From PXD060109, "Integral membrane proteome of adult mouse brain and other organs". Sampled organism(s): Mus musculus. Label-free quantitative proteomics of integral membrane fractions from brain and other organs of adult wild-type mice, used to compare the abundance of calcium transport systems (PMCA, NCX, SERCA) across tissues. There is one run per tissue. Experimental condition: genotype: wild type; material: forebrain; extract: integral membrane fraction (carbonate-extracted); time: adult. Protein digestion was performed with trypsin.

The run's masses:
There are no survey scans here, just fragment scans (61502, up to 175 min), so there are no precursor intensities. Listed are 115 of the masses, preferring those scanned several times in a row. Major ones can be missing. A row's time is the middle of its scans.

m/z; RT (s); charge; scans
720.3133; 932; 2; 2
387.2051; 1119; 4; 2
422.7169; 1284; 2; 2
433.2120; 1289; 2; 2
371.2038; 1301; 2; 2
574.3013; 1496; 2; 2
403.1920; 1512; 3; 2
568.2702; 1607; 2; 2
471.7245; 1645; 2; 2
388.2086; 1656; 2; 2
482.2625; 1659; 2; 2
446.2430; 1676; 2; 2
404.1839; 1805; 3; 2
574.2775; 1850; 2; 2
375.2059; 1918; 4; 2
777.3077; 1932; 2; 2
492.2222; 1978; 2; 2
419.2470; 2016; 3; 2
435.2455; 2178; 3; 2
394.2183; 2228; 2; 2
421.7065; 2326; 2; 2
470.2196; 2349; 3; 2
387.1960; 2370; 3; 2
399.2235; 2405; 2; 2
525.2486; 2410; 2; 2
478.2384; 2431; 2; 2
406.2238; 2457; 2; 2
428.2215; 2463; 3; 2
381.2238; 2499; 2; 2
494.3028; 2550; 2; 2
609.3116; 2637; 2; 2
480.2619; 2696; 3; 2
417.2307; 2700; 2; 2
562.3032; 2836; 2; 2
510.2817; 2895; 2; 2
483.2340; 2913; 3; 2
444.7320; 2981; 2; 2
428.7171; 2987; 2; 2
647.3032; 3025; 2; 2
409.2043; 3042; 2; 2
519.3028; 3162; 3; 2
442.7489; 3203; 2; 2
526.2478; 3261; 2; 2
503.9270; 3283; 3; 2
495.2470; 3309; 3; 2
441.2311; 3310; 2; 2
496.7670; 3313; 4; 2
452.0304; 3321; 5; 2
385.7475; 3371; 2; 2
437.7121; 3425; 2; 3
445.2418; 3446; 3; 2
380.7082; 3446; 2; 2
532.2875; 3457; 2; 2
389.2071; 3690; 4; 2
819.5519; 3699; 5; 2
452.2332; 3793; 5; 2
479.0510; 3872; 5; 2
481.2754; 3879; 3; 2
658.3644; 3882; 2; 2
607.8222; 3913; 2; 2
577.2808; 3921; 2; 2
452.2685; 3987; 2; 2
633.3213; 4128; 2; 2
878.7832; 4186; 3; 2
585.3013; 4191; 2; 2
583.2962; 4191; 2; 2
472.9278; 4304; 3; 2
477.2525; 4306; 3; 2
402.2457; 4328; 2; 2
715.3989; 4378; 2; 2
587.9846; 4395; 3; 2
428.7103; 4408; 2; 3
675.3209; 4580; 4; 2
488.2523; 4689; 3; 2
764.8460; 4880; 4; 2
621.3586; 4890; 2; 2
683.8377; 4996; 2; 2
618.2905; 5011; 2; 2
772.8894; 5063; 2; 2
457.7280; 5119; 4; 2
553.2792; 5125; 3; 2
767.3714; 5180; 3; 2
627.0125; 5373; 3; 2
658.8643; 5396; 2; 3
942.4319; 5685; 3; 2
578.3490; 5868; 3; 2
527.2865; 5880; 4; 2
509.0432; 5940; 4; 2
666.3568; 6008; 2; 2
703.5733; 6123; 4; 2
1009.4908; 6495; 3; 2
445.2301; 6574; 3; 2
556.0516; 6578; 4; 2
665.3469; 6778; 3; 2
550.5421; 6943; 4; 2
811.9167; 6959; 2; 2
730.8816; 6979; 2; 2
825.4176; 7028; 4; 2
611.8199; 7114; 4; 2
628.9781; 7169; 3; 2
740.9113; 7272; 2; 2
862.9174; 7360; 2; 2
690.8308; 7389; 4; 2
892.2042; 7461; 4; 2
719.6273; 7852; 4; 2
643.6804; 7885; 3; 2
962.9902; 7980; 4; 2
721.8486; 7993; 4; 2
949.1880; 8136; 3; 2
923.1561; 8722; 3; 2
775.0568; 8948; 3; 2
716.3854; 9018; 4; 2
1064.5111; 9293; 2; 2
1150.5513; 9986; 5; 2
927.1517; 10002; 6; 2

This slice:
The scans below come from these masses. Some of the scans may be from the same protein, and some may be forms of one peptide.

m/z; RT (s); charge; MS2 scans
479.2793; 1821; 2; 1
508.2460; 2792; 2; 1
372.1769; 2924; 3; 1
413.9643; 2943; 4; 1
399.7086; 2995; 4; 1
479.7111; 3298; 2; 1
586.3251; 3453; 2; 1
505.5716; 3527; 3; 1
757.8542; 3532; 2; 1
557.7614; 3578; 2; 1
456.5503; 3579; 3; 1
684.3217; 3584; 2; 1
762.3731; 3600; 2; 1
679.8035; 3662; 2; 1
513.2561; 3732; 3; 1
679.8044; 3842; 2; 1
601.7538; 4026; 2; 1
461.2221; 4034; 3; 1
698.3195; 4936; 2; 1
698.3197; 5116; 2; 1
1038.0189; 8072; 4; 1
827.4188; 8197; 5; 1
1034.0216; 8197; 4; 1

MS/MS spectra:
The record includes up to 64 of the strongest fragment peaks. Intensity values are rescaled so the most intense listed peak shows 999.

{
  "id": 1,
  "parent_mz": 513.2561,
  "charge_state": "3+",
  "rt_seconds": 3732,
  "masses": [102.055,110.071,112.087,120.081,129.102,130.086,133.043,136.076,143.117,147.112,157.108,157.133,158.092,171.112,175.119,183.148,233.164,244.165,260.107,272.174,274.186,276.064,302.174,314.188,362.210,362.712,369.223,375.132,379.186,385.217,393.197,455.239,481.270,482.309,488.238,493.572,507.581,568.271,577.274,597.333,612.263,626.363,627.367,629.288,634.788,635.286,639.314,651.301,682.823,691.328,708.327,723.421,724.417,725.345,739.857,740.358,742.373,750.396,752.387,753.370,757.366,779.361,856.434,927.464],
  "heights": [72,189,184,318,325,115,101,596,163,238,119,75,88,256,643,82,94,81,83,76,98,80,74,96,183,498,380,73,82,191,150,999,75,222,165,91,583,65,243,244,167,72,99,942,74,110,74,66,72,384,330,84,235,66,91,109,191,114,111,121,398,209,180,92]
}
Explained peaks: y7 2+ = 455.239; b5 = 629.288; y1 = 175.119; Y immonium = 136.076; prec-NH3 3+ = 507.581; y11 2+ = 691.328; y5-NH3 = 708.327; y9 2+ = 577.274; y6-NH3 = 779.361; b6 = 742.373; b3 = 385.217; R-NH3 immonium = 112.087; b5-NH3 = 612.263; y3-NH3 = 488.238; y1-H2O = 157.108; y10 2+ 13C = 635.286; C(cam) immonium = 133.043; y1-NH3 = 158.092; y10 2+ = 634.788; E immonium = 102.055; y11-NH3 2+ = 682.823; y4-NH3 = 651.301; y5 = 725.345; y9-H2O 2+ = 568.271
Likeliest peptide: RLDEDLAGYC[+57.0215]R[+14.0157]R (fairly high)
From: 2',3'-cyclic-nucleotide 3'-phosphodiesterase (Cnp, P16330)

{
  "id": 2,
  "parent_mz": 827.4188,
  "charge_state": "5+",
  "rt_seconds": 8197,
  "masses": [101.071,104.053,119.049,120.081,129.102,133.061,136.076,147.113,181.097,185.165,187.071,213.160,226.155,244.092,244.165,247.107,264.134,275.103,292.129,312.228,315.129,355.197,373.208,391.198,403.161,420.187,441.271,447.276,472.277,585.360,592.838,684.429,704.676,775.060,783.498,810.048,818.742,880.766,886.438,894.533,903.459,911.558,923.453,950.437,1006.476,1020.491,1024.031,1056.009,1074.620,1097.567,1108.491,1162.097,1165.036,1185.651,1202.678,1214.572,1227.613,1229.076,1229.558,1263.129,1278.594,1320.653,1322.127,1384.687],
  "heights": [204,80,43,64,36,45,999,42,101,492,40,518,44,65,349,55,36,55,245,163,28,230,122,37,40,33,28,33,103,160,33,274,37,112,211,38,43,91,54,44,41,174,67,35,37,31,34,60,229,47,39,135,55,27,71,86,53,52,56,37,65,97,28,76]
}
Explained peaks: Y immonium = 136.076; b2 = 213.160; a2 = 185.165; y2 = 244.165; y6 = 684.429; internal-QY = 292.129; y3-H2O = 355.197; y9 = 1074.620; y7 = 783.498; Q immonium = 101.071; y8 = 911.558; b3 = 312.228; y5 = 585.360; b19 2+ = 1162.097; y3 = 373.208; b19 3+ = 775.060; y4 = 472.277; b22 2+ = 1320.653; b22 3+ = 880.766; M immonium = 104.053; y10 = 1202.678; b23 3+ = 923.453; internal-DQ = 244.092; F immonium = 120.081; b20 2+ = 1227.613; b18 2+ = 1097.567; y8-NH3 = 894.533; y2-H2O = 226.155; b20 3+ = 818.742; y1 = 147.113; b15 2+ = 903.459; internal-AD = 187.071; internal-YQV = 391.198; b21 2+ = 1263.129; y1-H2O = 129.102; internal-QY-CO = 264.134; b17 2+ = 1024.031; internal-QYQ = 420.187; y8-H2O 2+ = 447.276; y10-H2O 2+ = 592.838; b25 3+ = 1020.491; internal-LVLD = 441.271; internal-ADQ = 315.129; y10-NH3 = 1185.651
Likeliest peptide: VLVLDDTNHERERLDQLFEMADQYQYQVVLVEPK (high)
From: 2',3'-cyclic-nucleotide 3'-phosphodiesterase (Cnp, P16330)

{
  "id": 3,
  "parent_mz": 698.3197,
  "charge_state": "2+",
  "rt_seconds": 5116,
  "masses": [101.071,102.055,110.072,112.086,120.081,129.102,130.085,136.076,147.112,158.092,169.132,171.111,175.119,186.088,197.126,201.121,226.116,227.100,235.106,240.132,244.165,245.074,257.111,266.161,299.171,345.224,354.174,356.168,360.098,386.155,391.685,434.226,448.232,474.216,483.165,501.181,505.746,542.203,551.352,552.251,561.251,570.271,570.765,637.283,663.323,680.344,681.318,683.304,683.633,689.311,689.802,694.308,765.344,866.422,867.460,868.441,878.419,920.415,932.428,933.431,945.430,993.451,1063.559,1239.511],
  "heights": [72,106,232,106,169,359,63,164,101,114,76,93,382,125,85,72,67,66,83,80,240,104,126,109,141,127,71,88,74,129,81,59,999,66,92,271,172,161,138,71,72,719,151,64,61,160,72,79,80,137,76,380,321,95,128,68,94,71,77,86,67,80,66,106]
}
Explained peaks: y7 2+ = 448.232; y9 2+ = 570.271; y1 = 175.119; y5-NH3 = 694.308; y6-NH3 = 765.344; b4 = 501.181; y8 2+ = 505.746; Y immonium = 136.076; prec-H2O 2+ = 689.311; b3 = 386.155; b2 = 257.111; y1-NH3 = 158.092; E immonium = 102.055; R-NH3 immonium = 112.086; y7-NH3 = 878.419; b4-H2O = 483.165; y5 2+ = 356.168; y6 2+ = 391.685; y8-NH3 = 993.451; prec-NH3 2+ = 689.802; y9-H2O 2+ = 561.251; y3-NH3 = 474.216; y4-NH3 = 637.283
Likeliest peptide: [+27.9949]-LDEDLAGYC[+57.0215]RR (fairly high)
From: 2',3'-cyclic-nucleotide 3'-phosphodiesterase (Cnp, P16330)

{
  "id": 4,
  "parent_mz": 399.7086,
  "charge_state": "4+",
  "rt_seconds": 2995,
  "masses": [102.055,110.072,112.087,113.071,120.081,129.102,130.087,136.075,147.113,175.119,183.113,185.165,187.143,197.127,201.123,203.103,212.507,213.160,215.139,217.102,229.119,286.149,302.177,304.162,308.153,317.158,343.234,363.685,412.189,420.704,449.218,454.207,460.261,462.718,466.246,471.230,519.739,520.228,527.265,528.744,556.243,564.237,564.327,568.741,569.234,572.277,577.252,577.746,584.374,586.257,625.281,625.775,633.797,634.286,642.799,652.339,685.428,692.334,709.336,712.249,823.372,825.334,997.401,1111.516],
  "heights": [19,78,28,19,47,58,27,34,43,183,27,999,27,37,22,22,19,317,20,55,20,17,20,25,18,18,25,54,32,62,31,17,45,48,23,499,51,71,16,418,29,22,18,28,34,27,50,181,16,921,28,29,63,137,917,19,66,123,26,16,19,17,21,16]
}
Explained peaks: a2 = 185.165; y9 2+ = 586.257; y10 2+ = 642.799; y7 2+ = 471.230; y8 2+ = 528.744; b2 = 213.160; y1 = 175.119; y9-NH3 2+ = 577.746; y10-NH3 2+ = 634.286; y11 2+ = 692.334; H immonium = 110.072; y8-NH3 2+ = 520.228; y10-H2O 2+ = 633.797; y6 2+ = 420.704; y5 2+ = 363.685; y8-H2O 2+ = 519.739; y9-H2O 2+ = 577.252; y7-NH3 2+ = 462.718; y3 = 460.261; y6-NH3 2+ = 412.189; R-NH3 immonium = 112.087; y4-NH3 = 572.277; y5-NH3 = 709.336; y2 = 304.162; internal-LD-CO = 201.123; internal-LD = 229.119; E immonium = 102.055; y6-NH3 = 823.372; y2-H2O = 286.149
Likeliest peptide: VLVLDDTNHERER (high)
From: 2',3'-cyclic-nucleotide 3'-phosphodiesterase (Cnp, P16330)

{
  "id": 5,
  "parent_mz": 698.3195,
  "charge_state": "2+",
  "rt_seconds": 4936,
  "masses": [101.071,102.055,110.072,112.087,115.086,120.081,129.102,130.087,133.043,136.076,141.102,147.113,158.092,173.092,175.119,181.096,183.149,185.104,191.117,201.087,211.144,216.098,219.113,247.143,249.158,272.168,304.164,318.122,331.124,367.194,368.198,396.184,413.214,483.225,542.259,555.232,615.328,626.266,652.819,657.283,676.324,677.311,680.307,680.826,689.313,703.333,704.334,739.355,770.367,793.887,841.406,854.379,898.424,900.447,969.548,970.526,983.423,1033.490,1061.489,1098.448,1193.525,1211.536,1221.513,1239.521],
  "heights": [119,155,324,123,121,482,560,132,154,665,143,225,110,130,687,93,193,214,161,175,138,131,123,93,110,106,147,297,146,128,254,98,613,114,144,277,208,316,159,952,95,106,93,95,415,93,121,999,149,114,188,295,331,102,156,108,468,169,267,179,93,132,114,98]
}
Explained peaks: y6 = 739.355; b5 = 657.283; y1 = 175.119; Y immonium = 136.076; b3 = 413.214; y8 = 983.423; prec-H2O 2+ = 689.313; b8 = 898.424; y5 = 626.266; y2-NH3 = 318.122; y7 = 854.379; y4 = 555.232; b9 = 1061.489; b1 = 185.104; b7 = 841.406; y9 = 1098.448; a9 = 1033.490; E immonium = 102.055; C(cam) immonium = 133.043; b6 = 770.367; b4 = 542.259; y10 = 1211.536; R-NH3 immonium = 112.087; b10 = 1221.513; y1-NH3 = 158.092; b3-NH3 = 396.184; y10-H2O = 1193.525
Likeliest peptide: [+27.9949]-RLDEDLAGYC[+57.0215]R (fairly high)
From: 2',3'-cyclic-nucleotide 3'-phosphodiesterase (Cnp, P16330)

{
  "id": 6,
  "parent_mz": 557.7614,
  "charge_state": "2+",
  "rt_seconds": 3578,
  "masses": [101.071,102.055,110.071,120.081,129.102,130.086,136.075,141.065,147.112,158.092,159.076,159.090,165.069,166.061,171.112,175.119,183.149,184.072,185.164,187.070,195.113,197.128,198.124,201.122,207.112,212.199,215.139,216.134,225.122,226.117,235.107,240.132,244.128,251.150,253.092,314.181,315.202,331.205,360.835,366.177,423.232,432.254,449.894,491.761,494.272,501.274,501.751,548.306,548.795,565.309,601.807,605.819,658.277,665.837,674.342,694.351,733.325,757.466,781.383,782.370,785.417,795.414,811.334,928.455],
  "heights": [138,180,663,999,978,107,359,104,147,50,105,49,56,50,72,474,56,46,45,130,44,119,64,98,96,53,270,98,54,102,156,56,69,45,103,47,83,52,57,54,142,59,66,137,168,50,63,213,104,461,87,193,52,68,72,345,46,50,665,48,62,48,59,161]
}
Explained peaks: F immonium = 120.081; y6 = 781.383; y1 = 175.119; y4 = 565.309; Y immonium = 136.075; y5 = 694.351; E immonium = 102.055; y3 = 494.272; y7 = 928.455; internal-FS = 235.107; b2 = 187.070; a2 = 159.076; internal-FS-CO = 207.112; y2 = 331.205; y1-NH3 = 158.092; y2-NH3 = 314.181
Likeliest peptide: ADFSEAYK[+27.9949]R (fairly high)
From: 2',3'-cyclic-nucleotide 3'-phosphodiesterase (Cnp, P16330)

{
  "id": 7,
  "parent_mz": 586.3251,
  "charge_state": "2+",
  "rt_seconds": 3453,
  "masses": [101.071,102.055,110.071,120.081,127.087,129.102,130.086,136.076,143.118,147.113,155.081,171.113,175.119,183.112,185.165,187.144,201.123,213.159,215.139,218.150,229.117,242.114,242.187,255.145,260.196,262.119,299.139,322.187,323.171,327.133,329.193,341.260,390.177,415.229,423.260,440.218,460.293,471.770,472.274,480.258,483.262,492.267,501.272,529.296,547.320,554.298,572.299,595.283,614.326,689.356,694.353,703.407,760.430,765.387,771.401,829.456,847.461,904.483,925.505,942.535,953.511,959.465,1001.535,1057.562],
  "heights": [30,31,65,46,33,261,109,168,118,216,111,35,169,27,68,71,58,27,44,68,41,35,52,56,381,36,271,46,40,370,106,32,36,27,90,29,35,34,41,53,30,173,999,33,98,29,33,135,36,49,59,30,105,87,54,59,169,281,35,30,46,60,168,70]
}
Explained peaks: y10 2+ = 501.272; y9 = 904.483; y10-H2O 2+ = 492.267; y1 = 175.119; y8 = 847.461; y10 = 1001.535; a2 = 143.118; y7 = 760.430; y5 = 547.320; b8-H2O = 694.353; y8-H2O = 829.456; b2 = 171.113; internal-PGS = 242.114; y6 = 703.407; y8-H2O 2+ = 415.229
Likeliest peptide: GLPGSGK[+27.9949]STLAR (medium); GLPGSGKS[+27.9949]TLAR (very low)
These differ only in where the modification sits.
From: 2',3'-cyclic-nucleotide 3'-phosphodiesterase (Cnp, P16330)

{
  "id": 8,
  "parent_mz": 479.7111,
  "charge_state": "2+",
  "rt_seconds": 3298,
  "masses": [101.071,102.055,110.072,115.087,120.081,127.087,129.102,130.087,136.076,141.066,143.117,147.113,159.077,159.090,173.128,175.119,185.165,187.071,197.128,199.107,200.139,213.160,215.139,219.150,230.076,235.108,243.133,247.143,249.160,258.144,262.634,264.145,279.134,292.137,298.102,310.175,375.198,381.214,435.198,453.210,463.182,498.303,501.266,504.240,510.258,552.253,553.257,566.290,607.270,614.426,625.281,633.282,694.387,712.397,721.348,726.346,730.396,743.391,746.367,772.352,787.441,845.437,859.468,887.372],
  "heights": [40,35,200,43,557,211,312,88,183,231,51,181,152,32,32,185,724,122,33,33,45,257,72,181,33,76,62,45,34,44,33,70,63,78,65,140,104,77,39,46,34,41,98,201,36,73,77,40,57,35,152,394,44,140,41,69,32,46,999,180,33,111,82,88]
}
Compared with scan 6, this peptide measures about 156.10 Da lighter. Shared peaks include that scan's b2. Shifted by that mass: scan 6's y6 to 625.281 (y5 here), y7 to 772.352 (y6 here).
Explained peaks: F immonium = 120.081; y1-H2O = 129.102; Y immonium = 136.076; y1 = 147.113; y6 = 772.352; a2 = 159.077; y5 = 625.281; y2 = 310.175; b2 = 187.071; y1-NH3 = 130.087; y7 = 887.372; y3 = 381.214; y5-H2O = 607.270; y4 = 510.258; E immonium = 102.055; internal-FS[+27.9949]EA = 463.182
Likeliest peptide: ADFS[+27.9949]EAYK (fairly high)
From: 2',3'-cyclic-nucleotide 3'-phosphodiesterase (Cnp, P16330)

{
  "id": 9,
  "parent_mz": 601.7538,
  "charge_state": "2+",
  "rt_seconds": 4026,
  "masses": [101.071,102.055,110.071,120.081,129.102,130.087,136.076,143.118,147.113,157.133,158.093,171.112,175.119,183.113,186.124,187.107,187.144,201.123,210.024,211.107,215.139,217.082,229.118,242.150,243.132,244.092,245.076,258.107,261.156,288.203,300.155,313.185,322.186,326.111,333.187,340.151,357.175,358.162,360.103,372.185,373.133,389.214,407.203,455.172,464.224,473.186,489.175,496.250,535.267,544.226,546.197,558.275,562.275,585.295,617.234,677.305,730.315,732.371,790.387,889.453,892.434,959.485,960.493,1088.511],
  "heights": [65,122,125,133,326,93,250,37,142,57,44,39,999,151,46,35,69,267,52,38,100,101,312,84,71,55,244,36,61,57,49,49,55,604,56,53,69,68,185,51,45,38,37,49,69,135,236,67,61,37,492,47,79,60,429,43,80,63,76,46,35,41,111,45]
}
Explained peaks: y1 = 175.119; y2 = 326.111; y4 = 546.197; y5 = 617.234; b2 = 229.118; a2 = 201.123; Y immonium = 136.076; internal-DE = 245.076; y3 = 489.175; internal-DED = 360.103; b4 = 473.186; E immonium = 102.055; internal-DE-CO = 217.082; internal-LAG = 242.150; y6 = 730.315; internal-DLAG = 357.175; b3 = 358.162; b3-H2O = 340.151; b4-H2O = 455.172; internal-DLA = 300.155; y1-NH3 = 158.093; b2-H2O = 211.107
Likeliest peptide: LDEDLAGYC[+47.9847]R (fairly high)
From: 2',3'-cyclic-nucleotide 3'-phosphodiesterase (Cnp, P16330)

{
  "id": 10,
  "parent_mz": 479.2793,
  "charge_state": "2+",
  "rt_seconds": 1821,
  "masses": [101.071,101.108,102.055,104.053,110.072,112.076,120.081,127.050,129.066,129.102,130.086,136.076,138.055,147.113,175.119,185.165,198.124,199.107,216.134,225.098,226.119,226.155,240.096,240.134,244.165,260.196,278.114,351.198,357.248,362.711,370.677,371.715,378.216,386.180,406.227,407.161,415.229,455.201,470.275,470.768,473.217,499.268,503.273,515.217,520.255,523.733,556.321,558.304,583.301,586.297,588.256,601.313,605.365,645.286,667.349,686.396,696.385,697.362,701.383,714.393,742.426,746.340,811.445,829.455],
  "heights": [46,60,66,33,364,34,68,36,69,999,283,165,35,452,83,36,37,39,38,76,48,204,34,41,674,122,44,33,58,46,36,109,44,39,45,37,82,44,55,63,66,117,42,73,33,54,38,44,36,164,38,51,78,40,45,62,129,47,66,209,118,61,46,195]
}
Explained peaks: y1-H2O = 129.102; y2 = 244.165; y1 = 147.113; H immonium = 110.072; y1-NH3 = 130.086; b6 = 714.393; y2-H2O = 226.155; y7 = 829.455; b6-H2O = 696.385; y6 = 742.426; internal-HTFL = 499.268; y6 2+ = 371.715; y7 2+ = 415.229; y5 = 605.365; internal-SH = 225.098; F immonium = 120.081; internal-SHTF = 473.217; prec-NH3 2+ = 470.768; a6 = 686.396; a1 = 101.108; y3 = 357.248; prec-H2O 2+ = 470.275; b5 = 601.313; b6-NH3 = 697.362; b7 = 811.445; y6-H2O 2+ = 362.711; b7 2+ = 406.227; b2-NH3 = 199.107; internal-HTF = 386.180; b2 = 216.134; b2-H2O = 198.124; b5-H2O = 583.301
Likeliest peptide: KSHTFLPK (high)
From: 2',3'-cyclic-nucleotide 3'-phosphodiesterase (Cnp, P16330)

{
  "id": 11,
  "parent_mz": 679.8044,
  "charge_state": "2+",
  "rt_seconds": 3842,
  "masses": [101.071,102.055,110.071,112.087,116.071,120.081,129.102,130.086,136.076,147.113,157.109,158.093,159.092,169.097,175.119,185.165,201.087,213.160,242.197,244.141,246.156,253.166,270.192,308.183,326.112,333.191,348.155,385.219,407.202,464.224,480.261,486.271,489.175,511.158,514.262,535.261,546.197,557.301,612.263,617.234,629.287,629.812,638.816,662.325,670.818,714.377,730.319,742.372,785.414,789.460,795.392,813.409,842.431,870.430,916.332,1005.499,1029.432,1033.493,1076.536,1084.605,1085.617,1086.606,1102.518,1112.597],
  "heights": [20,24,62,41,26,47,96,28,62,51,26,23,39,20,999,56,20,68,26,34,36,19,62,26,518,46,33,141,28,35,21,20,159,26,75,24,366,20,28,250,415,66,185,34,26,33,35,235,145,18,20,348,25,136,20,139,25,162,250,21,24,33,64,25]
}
Against scan 9, this peptide measures about 156.10 Da heavier. The peaks in common include scan 9's y1, y2, y3, y4, y5 and y6. Moved by the same mass: that scan's b2 to 385.219 (b3 here), b3 to 514.262 (b4 here), b4 to 629.287 (b5 here).
Explained peaks: y1 = 175.119; y2 = 326.112; b5 = 629.287; y4 = 546.197; b7 = 813.409; y5 = 617.234; b6 = 742.372; b9 = 1033.493; y3 = 489.175; a7 = 785.414; b3 = 385.219; a9 = 1005.499; b8 = 870.430; b4 = 514.262; b2 = 270.192; Y immonium = 136.076; R-NH3 immonium = 112.087; y6 = 730.319; a6 = 714.377; b5-NH3 = 612.263; y1-H2O = 157.109; a2 = 242.197; a8 = 842.431; E immonium = 102.055; y1-NH3 = 158.093; b7-H2O = 795.392; b2-NH3 = 253.166
Likeliest peptide: RLDEDLAGYC[+47.9847]R (fairly high)
From: 2',3'-cyclic-nucleotide 3'-phosphodiesterase (Cnp, P16330)

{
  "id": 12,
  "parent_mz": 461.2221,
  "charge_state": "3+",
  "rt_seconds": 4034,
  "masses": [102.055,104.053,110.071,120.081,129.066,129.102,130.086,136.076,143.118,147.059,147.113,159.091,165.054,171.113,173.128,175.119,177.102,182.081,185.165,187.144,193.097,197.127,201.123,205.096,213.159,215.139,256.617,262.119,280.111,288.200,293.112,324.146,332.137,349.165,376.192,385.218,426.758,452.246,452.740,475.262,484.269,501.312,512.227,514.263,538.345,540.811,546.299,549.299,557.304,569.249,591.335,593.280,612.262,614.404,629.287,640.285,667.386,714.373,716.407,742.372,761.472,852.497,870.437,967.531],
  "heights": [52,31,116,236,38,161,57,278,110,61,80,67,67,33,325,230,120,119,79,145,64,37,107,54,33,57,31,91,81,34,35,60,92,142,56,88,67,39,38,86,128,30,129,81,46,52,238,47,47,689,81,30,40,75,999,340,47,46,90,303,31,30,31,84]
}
Relative to scan 11, the neutral mass is about 23.05 Da heavier. The peaks in common include scan 11's b3, b4, b5, b6, b8 and y1. Shifted by that mass: that scan's y2 to 349.165, y3 to 512.227, y4 to 569.249, y5 to 640.285.
Explained peaks: b5 = 629.287; y4 = 569.249; y5 = 640.285; b6 = 742.372; Y immonium = 136.076; y1 = 175.119; y2 = 349.165; y3 = 512.227; y2-NH3 = 332.137; b3 = 385.218; b4 = 514.263; E immonium = 102.055; a6 = 714.373; b5-NH3 = 612.262; internal-AG = 129.066; y3 2+ = 256.617; b8 = 870.437
Likeliest peptide: RLDEDLAGYC[+71.0371]R (fairly high)
From: 2',3'-cyclic-nucleotide 3'-phosphodiesterase (Cnp, P16330)

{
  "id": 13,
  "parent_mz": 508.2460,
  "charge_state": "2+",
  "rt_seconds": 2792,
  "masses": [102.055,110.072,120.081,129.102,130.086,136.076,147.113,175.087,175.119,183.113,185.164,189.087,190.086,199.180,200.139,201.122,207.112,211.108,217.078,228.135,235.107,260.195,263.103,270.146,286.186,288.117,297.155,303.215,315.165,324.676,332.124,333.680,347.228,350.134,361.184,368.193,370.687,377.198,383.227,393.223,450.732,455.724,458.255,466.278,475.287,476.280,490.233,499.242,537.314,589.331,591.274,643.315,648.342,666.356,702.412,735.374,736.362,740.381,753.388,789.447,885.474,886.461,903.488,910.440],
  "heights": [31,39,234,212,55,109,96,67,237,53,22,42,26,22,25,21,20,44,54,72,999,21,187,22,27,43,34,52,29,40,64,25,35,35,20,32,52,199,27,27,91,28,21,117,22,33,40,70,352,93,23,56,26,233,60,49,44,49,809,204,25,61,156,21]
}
Explained peaks: a2 = 235.107; y6 = 753.388; y4 = 537.314; y1 = 175.119; F immonium = 120.081; y5 = 666.356; y6 2+ = 377.198; b2 = 263.103; y3 = 466.278; Y immonium = 136.076; y7 2+ = 450.732; prec-H2O 2+ = 499.242; b3-H2O = 332.124; y2 = 303.215; y6-H2O = 735.374; y6-NH3 = 736.362; internal-SEA = 288.117; y5-H2O 2+ = 324.676; b3 = 350.134; y6-H2O 2+ = 368.193; E immonium = 102.055; y2-NH3 = 286.186; y5-H2O = 648.342; y5 2+ = 333.680
Likeliest peptide: DFSEAYKR (high)
From: 2',3'-cyclic-nucleotide 3'-phosphodiesterase (Cnp, P16330)

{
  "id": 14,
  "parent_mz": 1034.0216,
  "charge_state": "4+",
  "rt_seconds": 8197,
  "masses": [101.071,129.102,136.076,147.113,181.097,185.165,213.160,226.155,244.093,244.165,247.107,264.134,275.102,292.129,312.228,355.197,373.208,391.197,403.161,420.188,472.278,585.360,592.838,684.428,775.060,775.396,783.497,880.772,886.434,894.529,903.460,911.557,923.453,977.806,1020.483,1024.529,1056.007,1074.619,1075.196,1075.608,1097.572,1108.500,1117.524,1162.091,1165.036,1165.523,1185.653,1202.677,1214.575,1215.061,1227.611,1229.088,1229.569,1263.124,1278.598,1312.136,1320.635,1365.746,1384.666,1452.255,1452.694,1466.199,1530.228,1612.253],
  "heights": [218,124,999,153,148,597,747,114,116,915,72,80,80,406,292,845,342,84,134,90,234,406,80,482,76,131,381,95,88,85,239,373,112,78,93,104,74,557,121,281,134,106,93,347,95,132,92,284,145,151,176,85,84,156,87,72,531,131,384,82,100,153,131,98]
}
Same neutral mass as scan 2, at another charge and at about the same time. The peaks in common include that scan's y3, y4, y5, y6, y7, y8, y9 and y10.
Explained peaks: Y immonium = 136.076; y2 = 244.165; y3-H2O = 355.197; b2 = 213.160; a2 = 185.165; y9 = 1074.619; b22 2+ = 1320.635; y6 = 684.428; internal-QY = 292.129; y5 = 585.360; b23 2+ = 1384.666; y7 = 783.497; y8 = 911.557; b19 2+ = 1162.091; y3 = 373.208; b3 = 312.228; y10 = 1202.677; b15 2+ = 903.460; y4 = 472.278; Q immonium = 101.071; b20 2+ = 1227.611; b21 2+ = 1263.124; b24 2+ = 1466.199; y1 = 147.113; b18 2+ = 1097.572; b25 2+ = 1530.228; b19 3+ 13C = 775.396; y11 = 1365.746; y1-H2O = 129.102; internal-DQ = 244.093; y2-H2O = 226.155; b23 3+ = 923.453; b25 3+ = 1020.483; b27 3+ = 1117.524; y10-NH3 = 1185.653; internal-QYQ = 420.188; y8-NH3 = 894.529; internal-YQV = 391.197; y10-H2O 2+ = 592.838; internal-QY-CO = 264.134; b24 3+ = 977.806; b19 3+ = 775.060; b22-NH3 2+ = 1312.136
Likeliest peptide: VLVLDDTNHERERLDQLFEMADQYQYQVVLVEPK (high)
From: 2',3'-cyclic-nucleotide 3'-phosphodiesterase (Cnp, P16330)

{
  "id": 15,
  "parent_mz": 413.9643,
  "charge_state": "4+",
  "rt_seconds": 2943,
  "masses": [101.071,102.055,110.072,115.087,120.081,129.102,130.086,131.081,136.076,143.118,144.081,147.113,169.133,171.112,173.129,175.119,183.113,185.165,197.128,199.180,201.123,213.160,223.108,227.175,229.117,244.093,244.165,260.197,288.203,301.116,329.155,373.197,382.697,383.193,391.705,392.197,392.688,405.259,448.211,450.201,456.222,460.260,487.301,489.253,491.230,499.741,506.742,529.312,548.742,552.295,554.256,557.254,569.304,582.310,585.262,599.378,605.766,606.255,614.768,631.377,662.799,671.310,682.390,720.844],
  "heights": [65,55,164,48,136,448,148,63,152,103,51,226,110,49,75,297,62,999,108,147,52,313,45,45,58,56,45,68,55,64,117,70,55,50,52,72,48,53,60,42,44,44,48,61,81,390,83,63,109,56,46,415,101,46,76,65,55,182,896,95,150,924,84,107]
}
Relative to scan 4, this peptide measures about 57.02 Da heavier. Shared peaks include scan 4's b2, y1 and y3. Moved by the same mass, divided by the ion's charge: scan 4's y5 2+ to 392.197, y7 2+ to 499.741, y8 2+ to 557.254, y9 2+ to 614.768, y10 2+ to 671.310.
Explained peaks: a2 = 185.165; y10 2+ = 671.310; y9 2+ = 614.768; y8 2+ = 557.254; y7 2+ = 499.741; b2 = 213.160; y1 = 175.119; y9-NH3 2+ = 606.255; H immonium = 110.072; y10-NH3 2+ = 662.799; y8-NH3 2+ = 548.742; y11 2+ = 720.844; y7-NH3 2+ = 491.230; y5 2+ = 392.197; internal-LD = 229.117; y9-H2O 2+ = 605.766; E immonium = 102.055; internal-LD-CO = 201.123; y5-H2O 2+ = 383.193; y3 = 460.260
Likeliest peptide: VLVLDDTNH[+57.0215]ERER (low); VLVLDDTNHE[+57.0215]RER (very low); VLVLDDTNHERE[+57.0215]R (very low)
These differ only in where the modification sits.
From: 2',3'-cyclic-nucleotide 3'-phosphodiesterase (Cnp, P16330), if the peptide is right

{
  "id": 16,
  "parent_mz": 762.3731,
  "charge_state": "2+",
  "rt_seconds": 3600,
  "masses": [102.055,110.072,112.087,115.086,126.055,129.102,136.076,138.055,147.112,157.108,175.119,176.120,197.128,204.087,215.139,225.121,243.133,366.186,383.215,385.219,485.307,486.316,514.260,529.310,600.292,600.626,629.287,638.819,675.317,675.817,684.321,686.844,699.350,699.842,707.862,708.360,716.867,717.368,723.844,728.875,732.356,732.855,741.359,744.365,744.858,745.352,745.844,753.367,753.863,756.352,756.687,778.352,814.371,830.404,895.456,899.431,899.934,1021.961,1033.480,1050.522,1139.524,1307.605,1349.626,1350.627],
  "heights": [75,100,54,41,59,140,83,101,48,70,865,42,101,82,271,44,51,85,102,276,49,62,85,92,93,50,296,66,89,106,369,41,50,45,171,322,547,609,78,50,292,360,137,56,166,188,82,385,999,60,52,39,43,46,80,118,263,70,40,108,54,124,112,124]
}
Against scan 1, the neutral mass is about 14.01 Da lighter. The peaks in common include scan 1's b3, b5 and y1. Moved by the same mass, divided by the ion's charge: scan 1's y11 2+ to 684.321.
Explained peaks: prec-NH3 2+ = 753.863; y1 = 175.119; prec-H2O 2+ = 753.367; y11 2+ = 684.321; b5 = 629.287; b3 = 385.219; b11 13C = 1350.627; b11 = 1349.626; b11 2+ 13C = 675.817; b11 2+ = 675.317; b4 = 514.260; Y immonium = 136.076; y7 = 895.456; E immonium = 102.055; y1-H2O = 157.108; R-NH3 immonium = 112.087; y9 = 1139.524
Likeliest peptide: RLDEDLAGYC[+57.0215]RR (high)
From: 2',3'-cyclic-nucleotide 3'-phosphodiesterase (Cnp, P16330)

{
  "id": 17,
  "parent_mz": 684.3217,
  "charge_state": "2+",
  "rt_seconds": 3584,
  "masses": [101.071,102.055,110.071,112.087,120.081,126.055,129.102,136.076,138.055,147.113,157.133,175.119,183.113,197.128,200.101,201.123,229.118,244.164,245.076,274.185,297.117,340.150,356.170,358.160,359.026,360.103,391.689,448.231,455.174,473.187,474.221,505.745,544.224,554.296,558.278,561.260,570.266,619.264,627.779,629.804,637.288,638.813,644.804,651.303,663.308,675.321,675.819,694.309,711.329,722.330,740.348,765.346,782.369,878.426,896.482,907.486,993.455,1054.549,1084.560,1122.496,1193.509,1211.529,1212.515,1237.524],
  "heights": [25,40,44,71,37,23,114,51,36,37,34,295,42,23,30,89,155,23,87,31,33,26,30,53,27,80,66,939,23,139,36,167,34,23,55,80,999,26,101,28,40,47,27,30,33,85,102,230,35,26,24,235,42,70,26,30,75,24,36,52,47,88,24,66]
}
Compared with scan 3, the neutral mass is about 28.00 Da lighter. Recurring here: scan 3's y1, y5 2+, y6 2+, y7 2+, y8 2+ and y9 2+. Shifted by that mass: that scan's b2 to 229.118, b3 to 358.160, b4 to 473.187.
Explained peaks: y9 2+ = 570.266; y7 2+ = 448.231; y1 = 175.119; y6-NH3 = 765.346; y5-NH3 = 694.309; y8 2+ = 505.745; b2 = 229.118; b4 = 473.187; prec-H2O 2+ 13C = 675.819; y10 2+ = 627.779; a2 = 201.123; internal-DE = 245.076; prec-H2O 2+ = 675.321; y9-H2O 2+ = 561.260; internal-DED = 360.103; y8-NH3 = 993.455; R-NH3 immonium = 112.087; y7-NH3 = 878.426; y10-NH3 = 1237.524; y6 2+ = 391.689; b3 = 358.160; y9-NH3 = 1122.496; Y immonium = 136.076; y6 = 782.369; E immonium = 102.055; y4-NH3 = 637.288; y3-NH3 = 474.221; y5 = 711.329; y5 2+ = 356.170; y10-NH3 2+ = 619.264; b3-H2O = 340.150; b4-H2O = 455.174
Likeliest peptide: LDEDLAGYC[+57.0215]RR (high)
From: 2',3'-cyclic-nucleotide 3'-phosphodiesterase (Cnp, P16330)

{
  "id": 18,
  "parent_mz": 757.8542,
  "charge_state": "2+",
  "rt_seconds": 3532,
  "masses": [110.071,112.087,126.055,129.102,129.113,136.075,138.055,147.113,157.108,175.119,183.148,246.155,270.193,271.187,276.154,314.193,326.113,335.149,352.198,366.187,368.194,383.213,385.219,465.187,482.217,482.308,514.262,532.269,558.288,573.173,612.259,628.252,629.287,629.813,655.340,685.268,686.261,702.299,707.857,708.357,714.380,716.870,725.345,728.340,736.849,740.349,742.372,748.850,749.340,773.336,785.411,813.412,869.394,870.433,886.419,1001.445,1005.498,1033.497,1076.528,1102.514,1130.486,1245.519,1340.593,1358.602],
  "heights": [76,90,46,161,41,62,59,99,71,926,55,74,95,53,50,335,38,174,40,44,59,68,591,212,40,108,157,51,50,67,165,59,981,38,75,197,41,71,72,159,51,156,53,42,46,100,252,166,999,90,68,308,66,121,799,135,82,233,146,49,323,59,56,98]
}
Against scan 16, this peptide measures about 9.04 Da lighter. Recurring here: scan 16's b3, b4, b5 and y1. Moved by the same mass: scan 16's b11 to 1340.593, y7 to 886.419, y9 to 1130.486.
Explained peaks: prec-NH3 2+ = 749.340; b5 = 629.287; y1 = 175.119; y7 = 886.419; b3 = 385.219; y2-NH3 = 314.193; y9 = 1130.486; b7 = 813.412; b6 = 742.372; b9 = 1033.497; y3-NH3 = 465.187; y5-NH3 = 685.268; prec-H2O 2+ = 748.850; b5-NH3 = 612.259; b4 = 514.262; y8 = 1001.445; b8 = 870.433; y11 = 1358.602; b2 = 270.193; y6 = 773.336; R-NH3 immonium = 112.087; a9 = 1005.498; y1-H2O = 157.108; y5 = 702.299; a7 = 785.411; y7-NH3 = 869.394; Y immonium = 136.075; y10 = 1245.519; y4-NH3 = 628.252; b3-NH3 = 368.194; b11 = 1340.593; b6-NH3 = 725.345; a6 = 714.380; a1 = 129.113; y3 = 482.217
Likeliest peptide: RLDEDLAGYC[+47.9847]RR (fairly high)
From: 2',3'-cyclic-nucleotide 3'-phosphodiesterase (Cnp, P16330)

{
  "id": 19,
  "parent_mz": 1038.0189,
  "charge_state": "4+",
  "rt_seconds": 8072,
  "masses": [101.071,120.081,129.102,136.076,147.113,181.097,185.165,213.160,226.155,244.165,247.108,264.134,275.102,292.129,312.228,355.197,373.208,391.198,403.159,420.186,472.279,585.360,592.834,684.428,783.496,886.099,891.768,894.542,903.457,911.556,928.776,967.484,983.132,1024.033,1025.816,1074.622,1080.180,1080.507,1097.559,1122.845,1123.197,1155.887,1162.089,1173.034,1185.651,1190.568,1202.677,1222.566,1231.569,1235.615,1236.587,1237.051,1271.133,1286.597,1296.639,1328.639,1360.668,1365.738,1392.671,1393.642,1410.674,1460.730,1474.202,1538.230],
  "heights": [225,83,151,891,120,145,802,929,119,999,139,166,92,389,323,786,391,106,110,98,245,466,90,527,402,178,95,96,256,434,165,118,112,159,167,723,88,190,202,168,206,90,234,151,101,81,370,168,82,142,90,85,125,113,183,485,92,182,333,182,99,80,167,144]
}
Against scan 2, this peptide measures about 15.99 Da heavier. The peaks in common include that scan's y3, y4, y5, y6, y7, y8, y9 and y10. Shifted by that mass, divided by the ion's charge: scan 2's b20 2+ to 1235.615, b21 2+ to 1271.133, b22 2+ to 1328.639, b22 3+ to 886.099, b23 3+ to 928.776.
Explained peaks: y2 = 244.165; b2 = 213.160; Y immonium = 136.076; a2 = 185.165; y3-H2O = 355.197; y9 = 1074.622; y6 = 684.428; b22 2+ = 1328.639; y5 = 585.360; y8 = 911.556; y7 = 783.496; y3 = 373.208; internal-QY = 292.129; y10 = 1202.677; b23 2+ = 1392.671; b3 = 312.228; b15 2+ = 903.457; y4 = 472.279; b19 2+ = 1162.089; Q immonium = 101.071; b18 2+ = 1097.559; b26 3+ 13C = 1080.507; y11 = 1365.738; b22 3+ = 886.099; b27 3+ = 1122.845; b24 2+ = 1474.202; b25 3+ = 1025.816; internal-QY-CO = 264.134; b23 3+ = 928.776; b17 2+ = 1024.033; y1-H2O = 129.102; b25 2+ = 1538.230; b20 2+ = 1235.615; b21 2+ = 1271.133; y1 = 147.113; y2-H2O = 226.155; b16 2+ = 967.484; b24 3+ = 983.132; internal-YQV = 391.198; y10-NH3 = 1185.651; internal-QYQ = 420.186; y8-NH3 = 894.542; b28 3+ = 1155.887; y10-H2O 2+ = 592.834; b26 3+ = 1080.180; F immonium = 120.081
Likeliest peptide: VLVLDDTNHERERLDQLFEM[+15.9949]ADQYQYQVVLVEPK (high)
From: 2',3'-cyclic-nucleotide 3'-phosphodiesterase (Cnp, P16330)

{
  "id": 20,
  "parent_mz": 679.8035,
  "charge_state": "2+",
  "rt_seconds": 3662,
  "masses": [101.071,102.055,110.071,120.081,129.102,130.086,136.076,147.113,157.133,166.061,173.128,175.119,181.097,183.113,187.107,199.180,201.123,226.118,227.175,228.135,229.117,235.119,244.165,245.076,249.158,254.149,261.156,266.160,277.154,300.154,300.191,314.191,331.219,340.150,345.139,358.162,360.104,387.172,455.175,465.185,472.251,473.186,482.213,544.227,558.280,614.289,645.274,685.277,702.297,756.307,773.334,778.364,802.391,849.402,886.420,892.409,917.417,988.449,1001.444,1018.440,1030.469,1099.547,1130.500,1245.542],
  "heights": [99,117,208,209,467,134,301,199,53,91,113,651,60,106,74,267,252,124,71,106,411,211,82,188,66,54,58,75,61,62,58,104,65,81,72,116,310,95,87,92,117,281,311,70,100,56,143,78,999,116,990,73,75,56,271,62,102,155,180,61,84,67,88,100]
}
Relative to scan 17, the neutral mass is about 9.04 Da lighter. The peaks in common include that scan's b2, b3, b4 and y1. Shifted by that mass, divided by the ion's charge: scan 17's y5 to 702.297, y6 to 773.334, y6 2+ to 387.172.
Explained peaks: y5 = 702.297; y6 = 773.334; y1 = 175.119; b2 = 229.117; y3 = 482.213; internal-DED = 360.104; Y immonium = 136.076; b4 = 473.186; y7 = 886.420; a2 = 201.123; internal-DE = 245.076; y8 = 1001.444; y4 = 645.274; E immonium = 102.055; b3 = 358.162; y6-NH3 = 756.307; y2-NH3 = 314.191; y6 2+ = 387.172; y3-NH3 = 465.185; y9 = 1130.500; b4-H2O = 455.175; b3-H2O = 340.150; y5-NH3 = 685.277; y2 = 331.219; internal-DLA = 300.154
Likeliest peptide: LDEDLAGYC[+47.9847]RR (fairly high)
From: 2',3'-cyclic-nucleotide 3'-phosphodiesterase (Cnp, P16330)

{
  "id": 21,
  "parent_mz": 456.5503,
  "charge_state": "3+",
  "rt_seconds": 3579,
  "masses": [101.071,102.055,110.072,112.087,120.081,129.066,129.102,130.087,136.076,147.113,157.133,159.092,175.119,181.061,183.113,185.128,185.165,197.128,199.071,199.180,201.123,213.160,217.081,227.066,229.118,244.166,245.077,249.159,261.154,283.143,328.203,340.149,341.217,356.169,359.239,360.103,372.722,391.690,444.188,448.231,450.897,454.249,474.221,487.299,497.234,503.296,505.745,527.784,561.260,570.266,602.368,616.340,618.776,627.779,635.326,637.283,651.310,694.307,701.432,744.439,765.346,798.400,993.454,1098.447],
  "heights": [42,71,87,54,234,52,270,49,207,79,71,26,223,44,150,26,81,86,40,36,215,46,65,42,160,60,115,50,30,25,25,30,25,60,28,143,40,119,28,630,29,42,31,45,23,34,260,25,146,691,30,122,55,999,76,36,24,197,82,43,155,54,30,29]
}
The same neutral mass as scan 17, in a different charge state and at about the same time. The peaks in common include that scan's b2, y1, y5 2+, y6 2+, y7 2+, y8 2+, y9 2+ and y10 2+.
Explained peaks: y10 2+ = 627.779; y9 2+ = 570.266; y7 2+ = 448.231; y8 2+ = 505.745; y1 = 175.119; a2 = 201.123; Y immonium = 136.076; y5-NH3 = 694.307; b2 = 229.118; y6-NH3 = 765.346; y9-H2O 2+ = 561.260; internal-DED = 360.103; y6 2+ = 391.690; internal-DE = 245.077; internal-LA-CO = 157.133; E immonium = 102.055; internal-DE-CO = 217.081; y5 2+ = 356.169; y10-H2O 2+ = 618.776; R-NH3 immonium = 112.087; internal-AG = 129.066; internal-DE-H2O = 227.066; internal-AG-CO = 101.071; y4-NH3 = 637.283; y3-NH3 = 474.221; y8-NH3 = 993.454; b3-H2O = 340.149; internal-LA = 185.128; y8-NH3 2+ = 497.234
Likeliest peptide: LDEDLAGYC[+57.0215]RR (high)
From: 2',3'-cyclic-nucleotide 3'-phosphodiesterase (Cnp, P16330)
Probably mixed in: QDAFYKEQLAR [z=3] - y3 = 359.239; y4 = 487.299; y5 = 616.340; y6 = 744.439

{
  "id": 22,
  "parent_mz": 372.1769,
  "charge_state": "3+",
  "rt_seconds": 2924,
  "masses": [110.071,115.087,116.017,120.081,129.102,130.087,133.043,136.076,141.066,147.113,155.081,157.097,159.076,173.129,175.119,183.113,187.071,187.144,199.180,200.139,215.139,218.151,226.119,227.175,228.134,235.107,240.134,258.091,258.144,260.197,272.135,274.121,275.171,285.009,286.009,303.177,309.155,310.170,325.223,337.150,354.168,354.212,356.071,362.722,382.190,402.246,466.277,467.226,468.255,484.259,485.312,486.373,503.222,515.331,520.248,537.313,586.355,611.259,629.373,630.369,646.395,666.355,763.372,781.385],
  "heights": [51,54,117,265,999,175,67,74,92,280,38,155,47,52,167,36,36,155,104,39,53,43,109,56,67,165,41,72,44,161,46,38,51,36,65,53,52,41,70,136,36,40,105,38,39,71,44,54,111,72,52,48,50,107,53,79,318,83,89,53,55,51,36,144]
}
The same neutral mass as scan 6, at another charge, but 11 min earlier. A modification may sit on another residue here, which would move the fragments between the two sites. Recurring here: scan 6's b2, y1 and y6.
Explained peaks: F immonium = 120.081; y1 = 175.119; y6 = 781.385; y4 = 537.313; Y immonium = 136.076; y5 = 666.355; a2 = 159.076; y3 = 466.277; y6-H2O 2+ = 382.190; y6-H2O = 763.372; b2 = 187.071
Likeliest peptide: ADFS[+27.9949]EAYKR (medium)
From: 2',3'-cyclic-nucleotide 3'-phosphodiesterase (Cnp, P16330), if the peptide is right

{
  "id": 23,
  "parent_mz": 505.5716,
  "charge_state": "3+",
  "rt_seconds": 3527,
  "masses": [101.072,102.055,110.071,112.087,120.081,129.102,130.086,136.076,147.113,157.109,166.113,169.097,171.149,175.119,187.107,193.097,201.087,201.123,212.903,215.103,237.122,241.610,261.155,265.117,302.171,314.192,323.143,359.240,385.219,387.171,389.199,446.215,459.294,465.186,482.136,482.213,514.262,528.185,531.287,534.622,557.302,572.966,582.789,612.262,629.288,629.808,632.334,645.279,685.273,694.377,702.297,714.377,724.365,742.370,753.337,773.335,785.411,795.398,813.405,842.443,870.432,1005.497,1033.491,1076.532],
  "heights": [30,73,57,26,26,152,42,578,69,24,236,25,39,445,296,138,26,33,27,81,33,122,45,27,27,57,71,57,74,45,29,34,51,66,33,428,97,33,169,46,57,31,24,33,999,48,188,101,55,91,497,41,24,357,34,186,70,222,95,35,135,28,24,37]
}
The same neutral mass as scan 18, in a different charge state and at about the same time. Shared peaks include that scan's b6, b7, b8, b9, y1, y3, y5 and y6.
Explained peaks: b5 = 629.288; Y immonium = 136.076; y5 = 702.297; y1 = 175.119; y3 = 482.213; b6 = 742.370; y2 2+ = 166.113; b7-H2O = 795.398; y6 = 773.335; b8 = 870.432; y3 2+ = 241.610; y4 = 645.279; b4 = 514.262; b7 = 813.405; b3 = 385.219; E immonium = 102.055; y4 2+ = 323.143; a7 = 785.411; y3-NH3 = 465.186; y2-NH3 = 314.192; y5-NH3 = 685.273; y6 2+ = 387.171; a6 = 714.377; b5-NH3 = 612.262; internal-GYC[+47.9847]R = 528.185; a9 = 1005.497; R-NH3 immonium = 112.087; y1-H2O = 157.109; b6-H2O = 724.365; b9 = 1033.491
Likeliest peptide: RLDEDLAGYC[+47.9847]RR (fairly high)
From: 2',3'-cyclic-nucleotide 3'-phosphodiesterase (Cnp, P16330)

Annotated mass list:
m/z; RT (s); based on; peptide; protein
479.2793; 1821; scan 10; KSHTFLPK; Cnp
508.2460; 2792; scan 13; DFSEAYKR; Cnp
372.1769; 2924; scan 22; ADFS[+27.9949]EAYKR (uncertain); Cnp, if the peptide is right
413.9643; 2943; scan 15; VLVLDDTNH[+57.0215]ERER (uncertain); Cnp, if the peptide is right
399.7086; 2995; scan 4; VLVLDDTNHERER; Cnp
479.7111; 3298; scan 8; ADFS[+27.9949]EAYK; Cnp
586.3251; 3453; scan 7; GLPGSGK[+27.9949]STLAR (site uncertain); Cnp
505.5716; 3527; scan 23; RLDEDLAGYC[+47.9847]RR; Cnp
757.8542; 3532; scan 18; RLDEDLAGYC[+47.9847]RR; Cnp
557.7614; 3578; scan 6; ADFSEAYK[+27.9949]R; Cnp
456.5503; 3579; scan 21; LDEDLAGYC[+57.0215]RR; Cnp
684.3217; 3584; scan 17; LDEDLAGYC[+57.0215]RR; Cnp
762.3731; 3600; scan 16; RLDEDLAGYC[+57.0215]RR; Cnp
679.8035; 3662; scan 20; LDEDLAGYC[+47.9847]RR; Cnp
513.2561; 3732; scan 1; RLDEDLAGYC[+57.0215]R[+14.0157]R; Cnp
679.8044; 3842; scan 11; RLDEDLAGYC[+47.9847]R; Cnp
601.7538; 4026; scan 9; LDEDLAGYC[+47.9847]R; Cnp
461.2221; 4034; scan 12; RLDEDLAGYC[+71.0371]R; Cnp
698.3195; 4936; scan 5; [+27.9949]-RLDEDLAGYC[+57.0215]R; Cnp
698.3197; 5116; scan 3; [+27.9949]-LDEDLAGYC[+57.0215]RR; Cnp
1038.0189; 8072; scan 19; VLVLDDTNHERERLDQLFEM[+15.9949]ADQYQYQVVLVEPK; Cnp
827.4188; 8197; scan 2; VLVLDDTNHERERLDQLFEMADQYQYQVVLVEPK; Cnp
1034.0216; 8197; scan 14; VLVLDDTNHERERLDQLFEMADQYQYQVVLVEPK; Cnp

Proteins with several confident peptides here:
- Scans 1, 2, 3, 4, 5, 6, 7, 8, 9, 10, 11, 12, 13, 14, 16, 17, 18, 19, 20, 21 and 23: 11 peptides of 2',3'-cyclic-nucleotide 3'-phosphodiesterase (Cnp, P16330). These scans cover residues 8-15, 57-68, 94-113 and 117-150 of its 420 residues. Scans 15 and 22 may belong here too.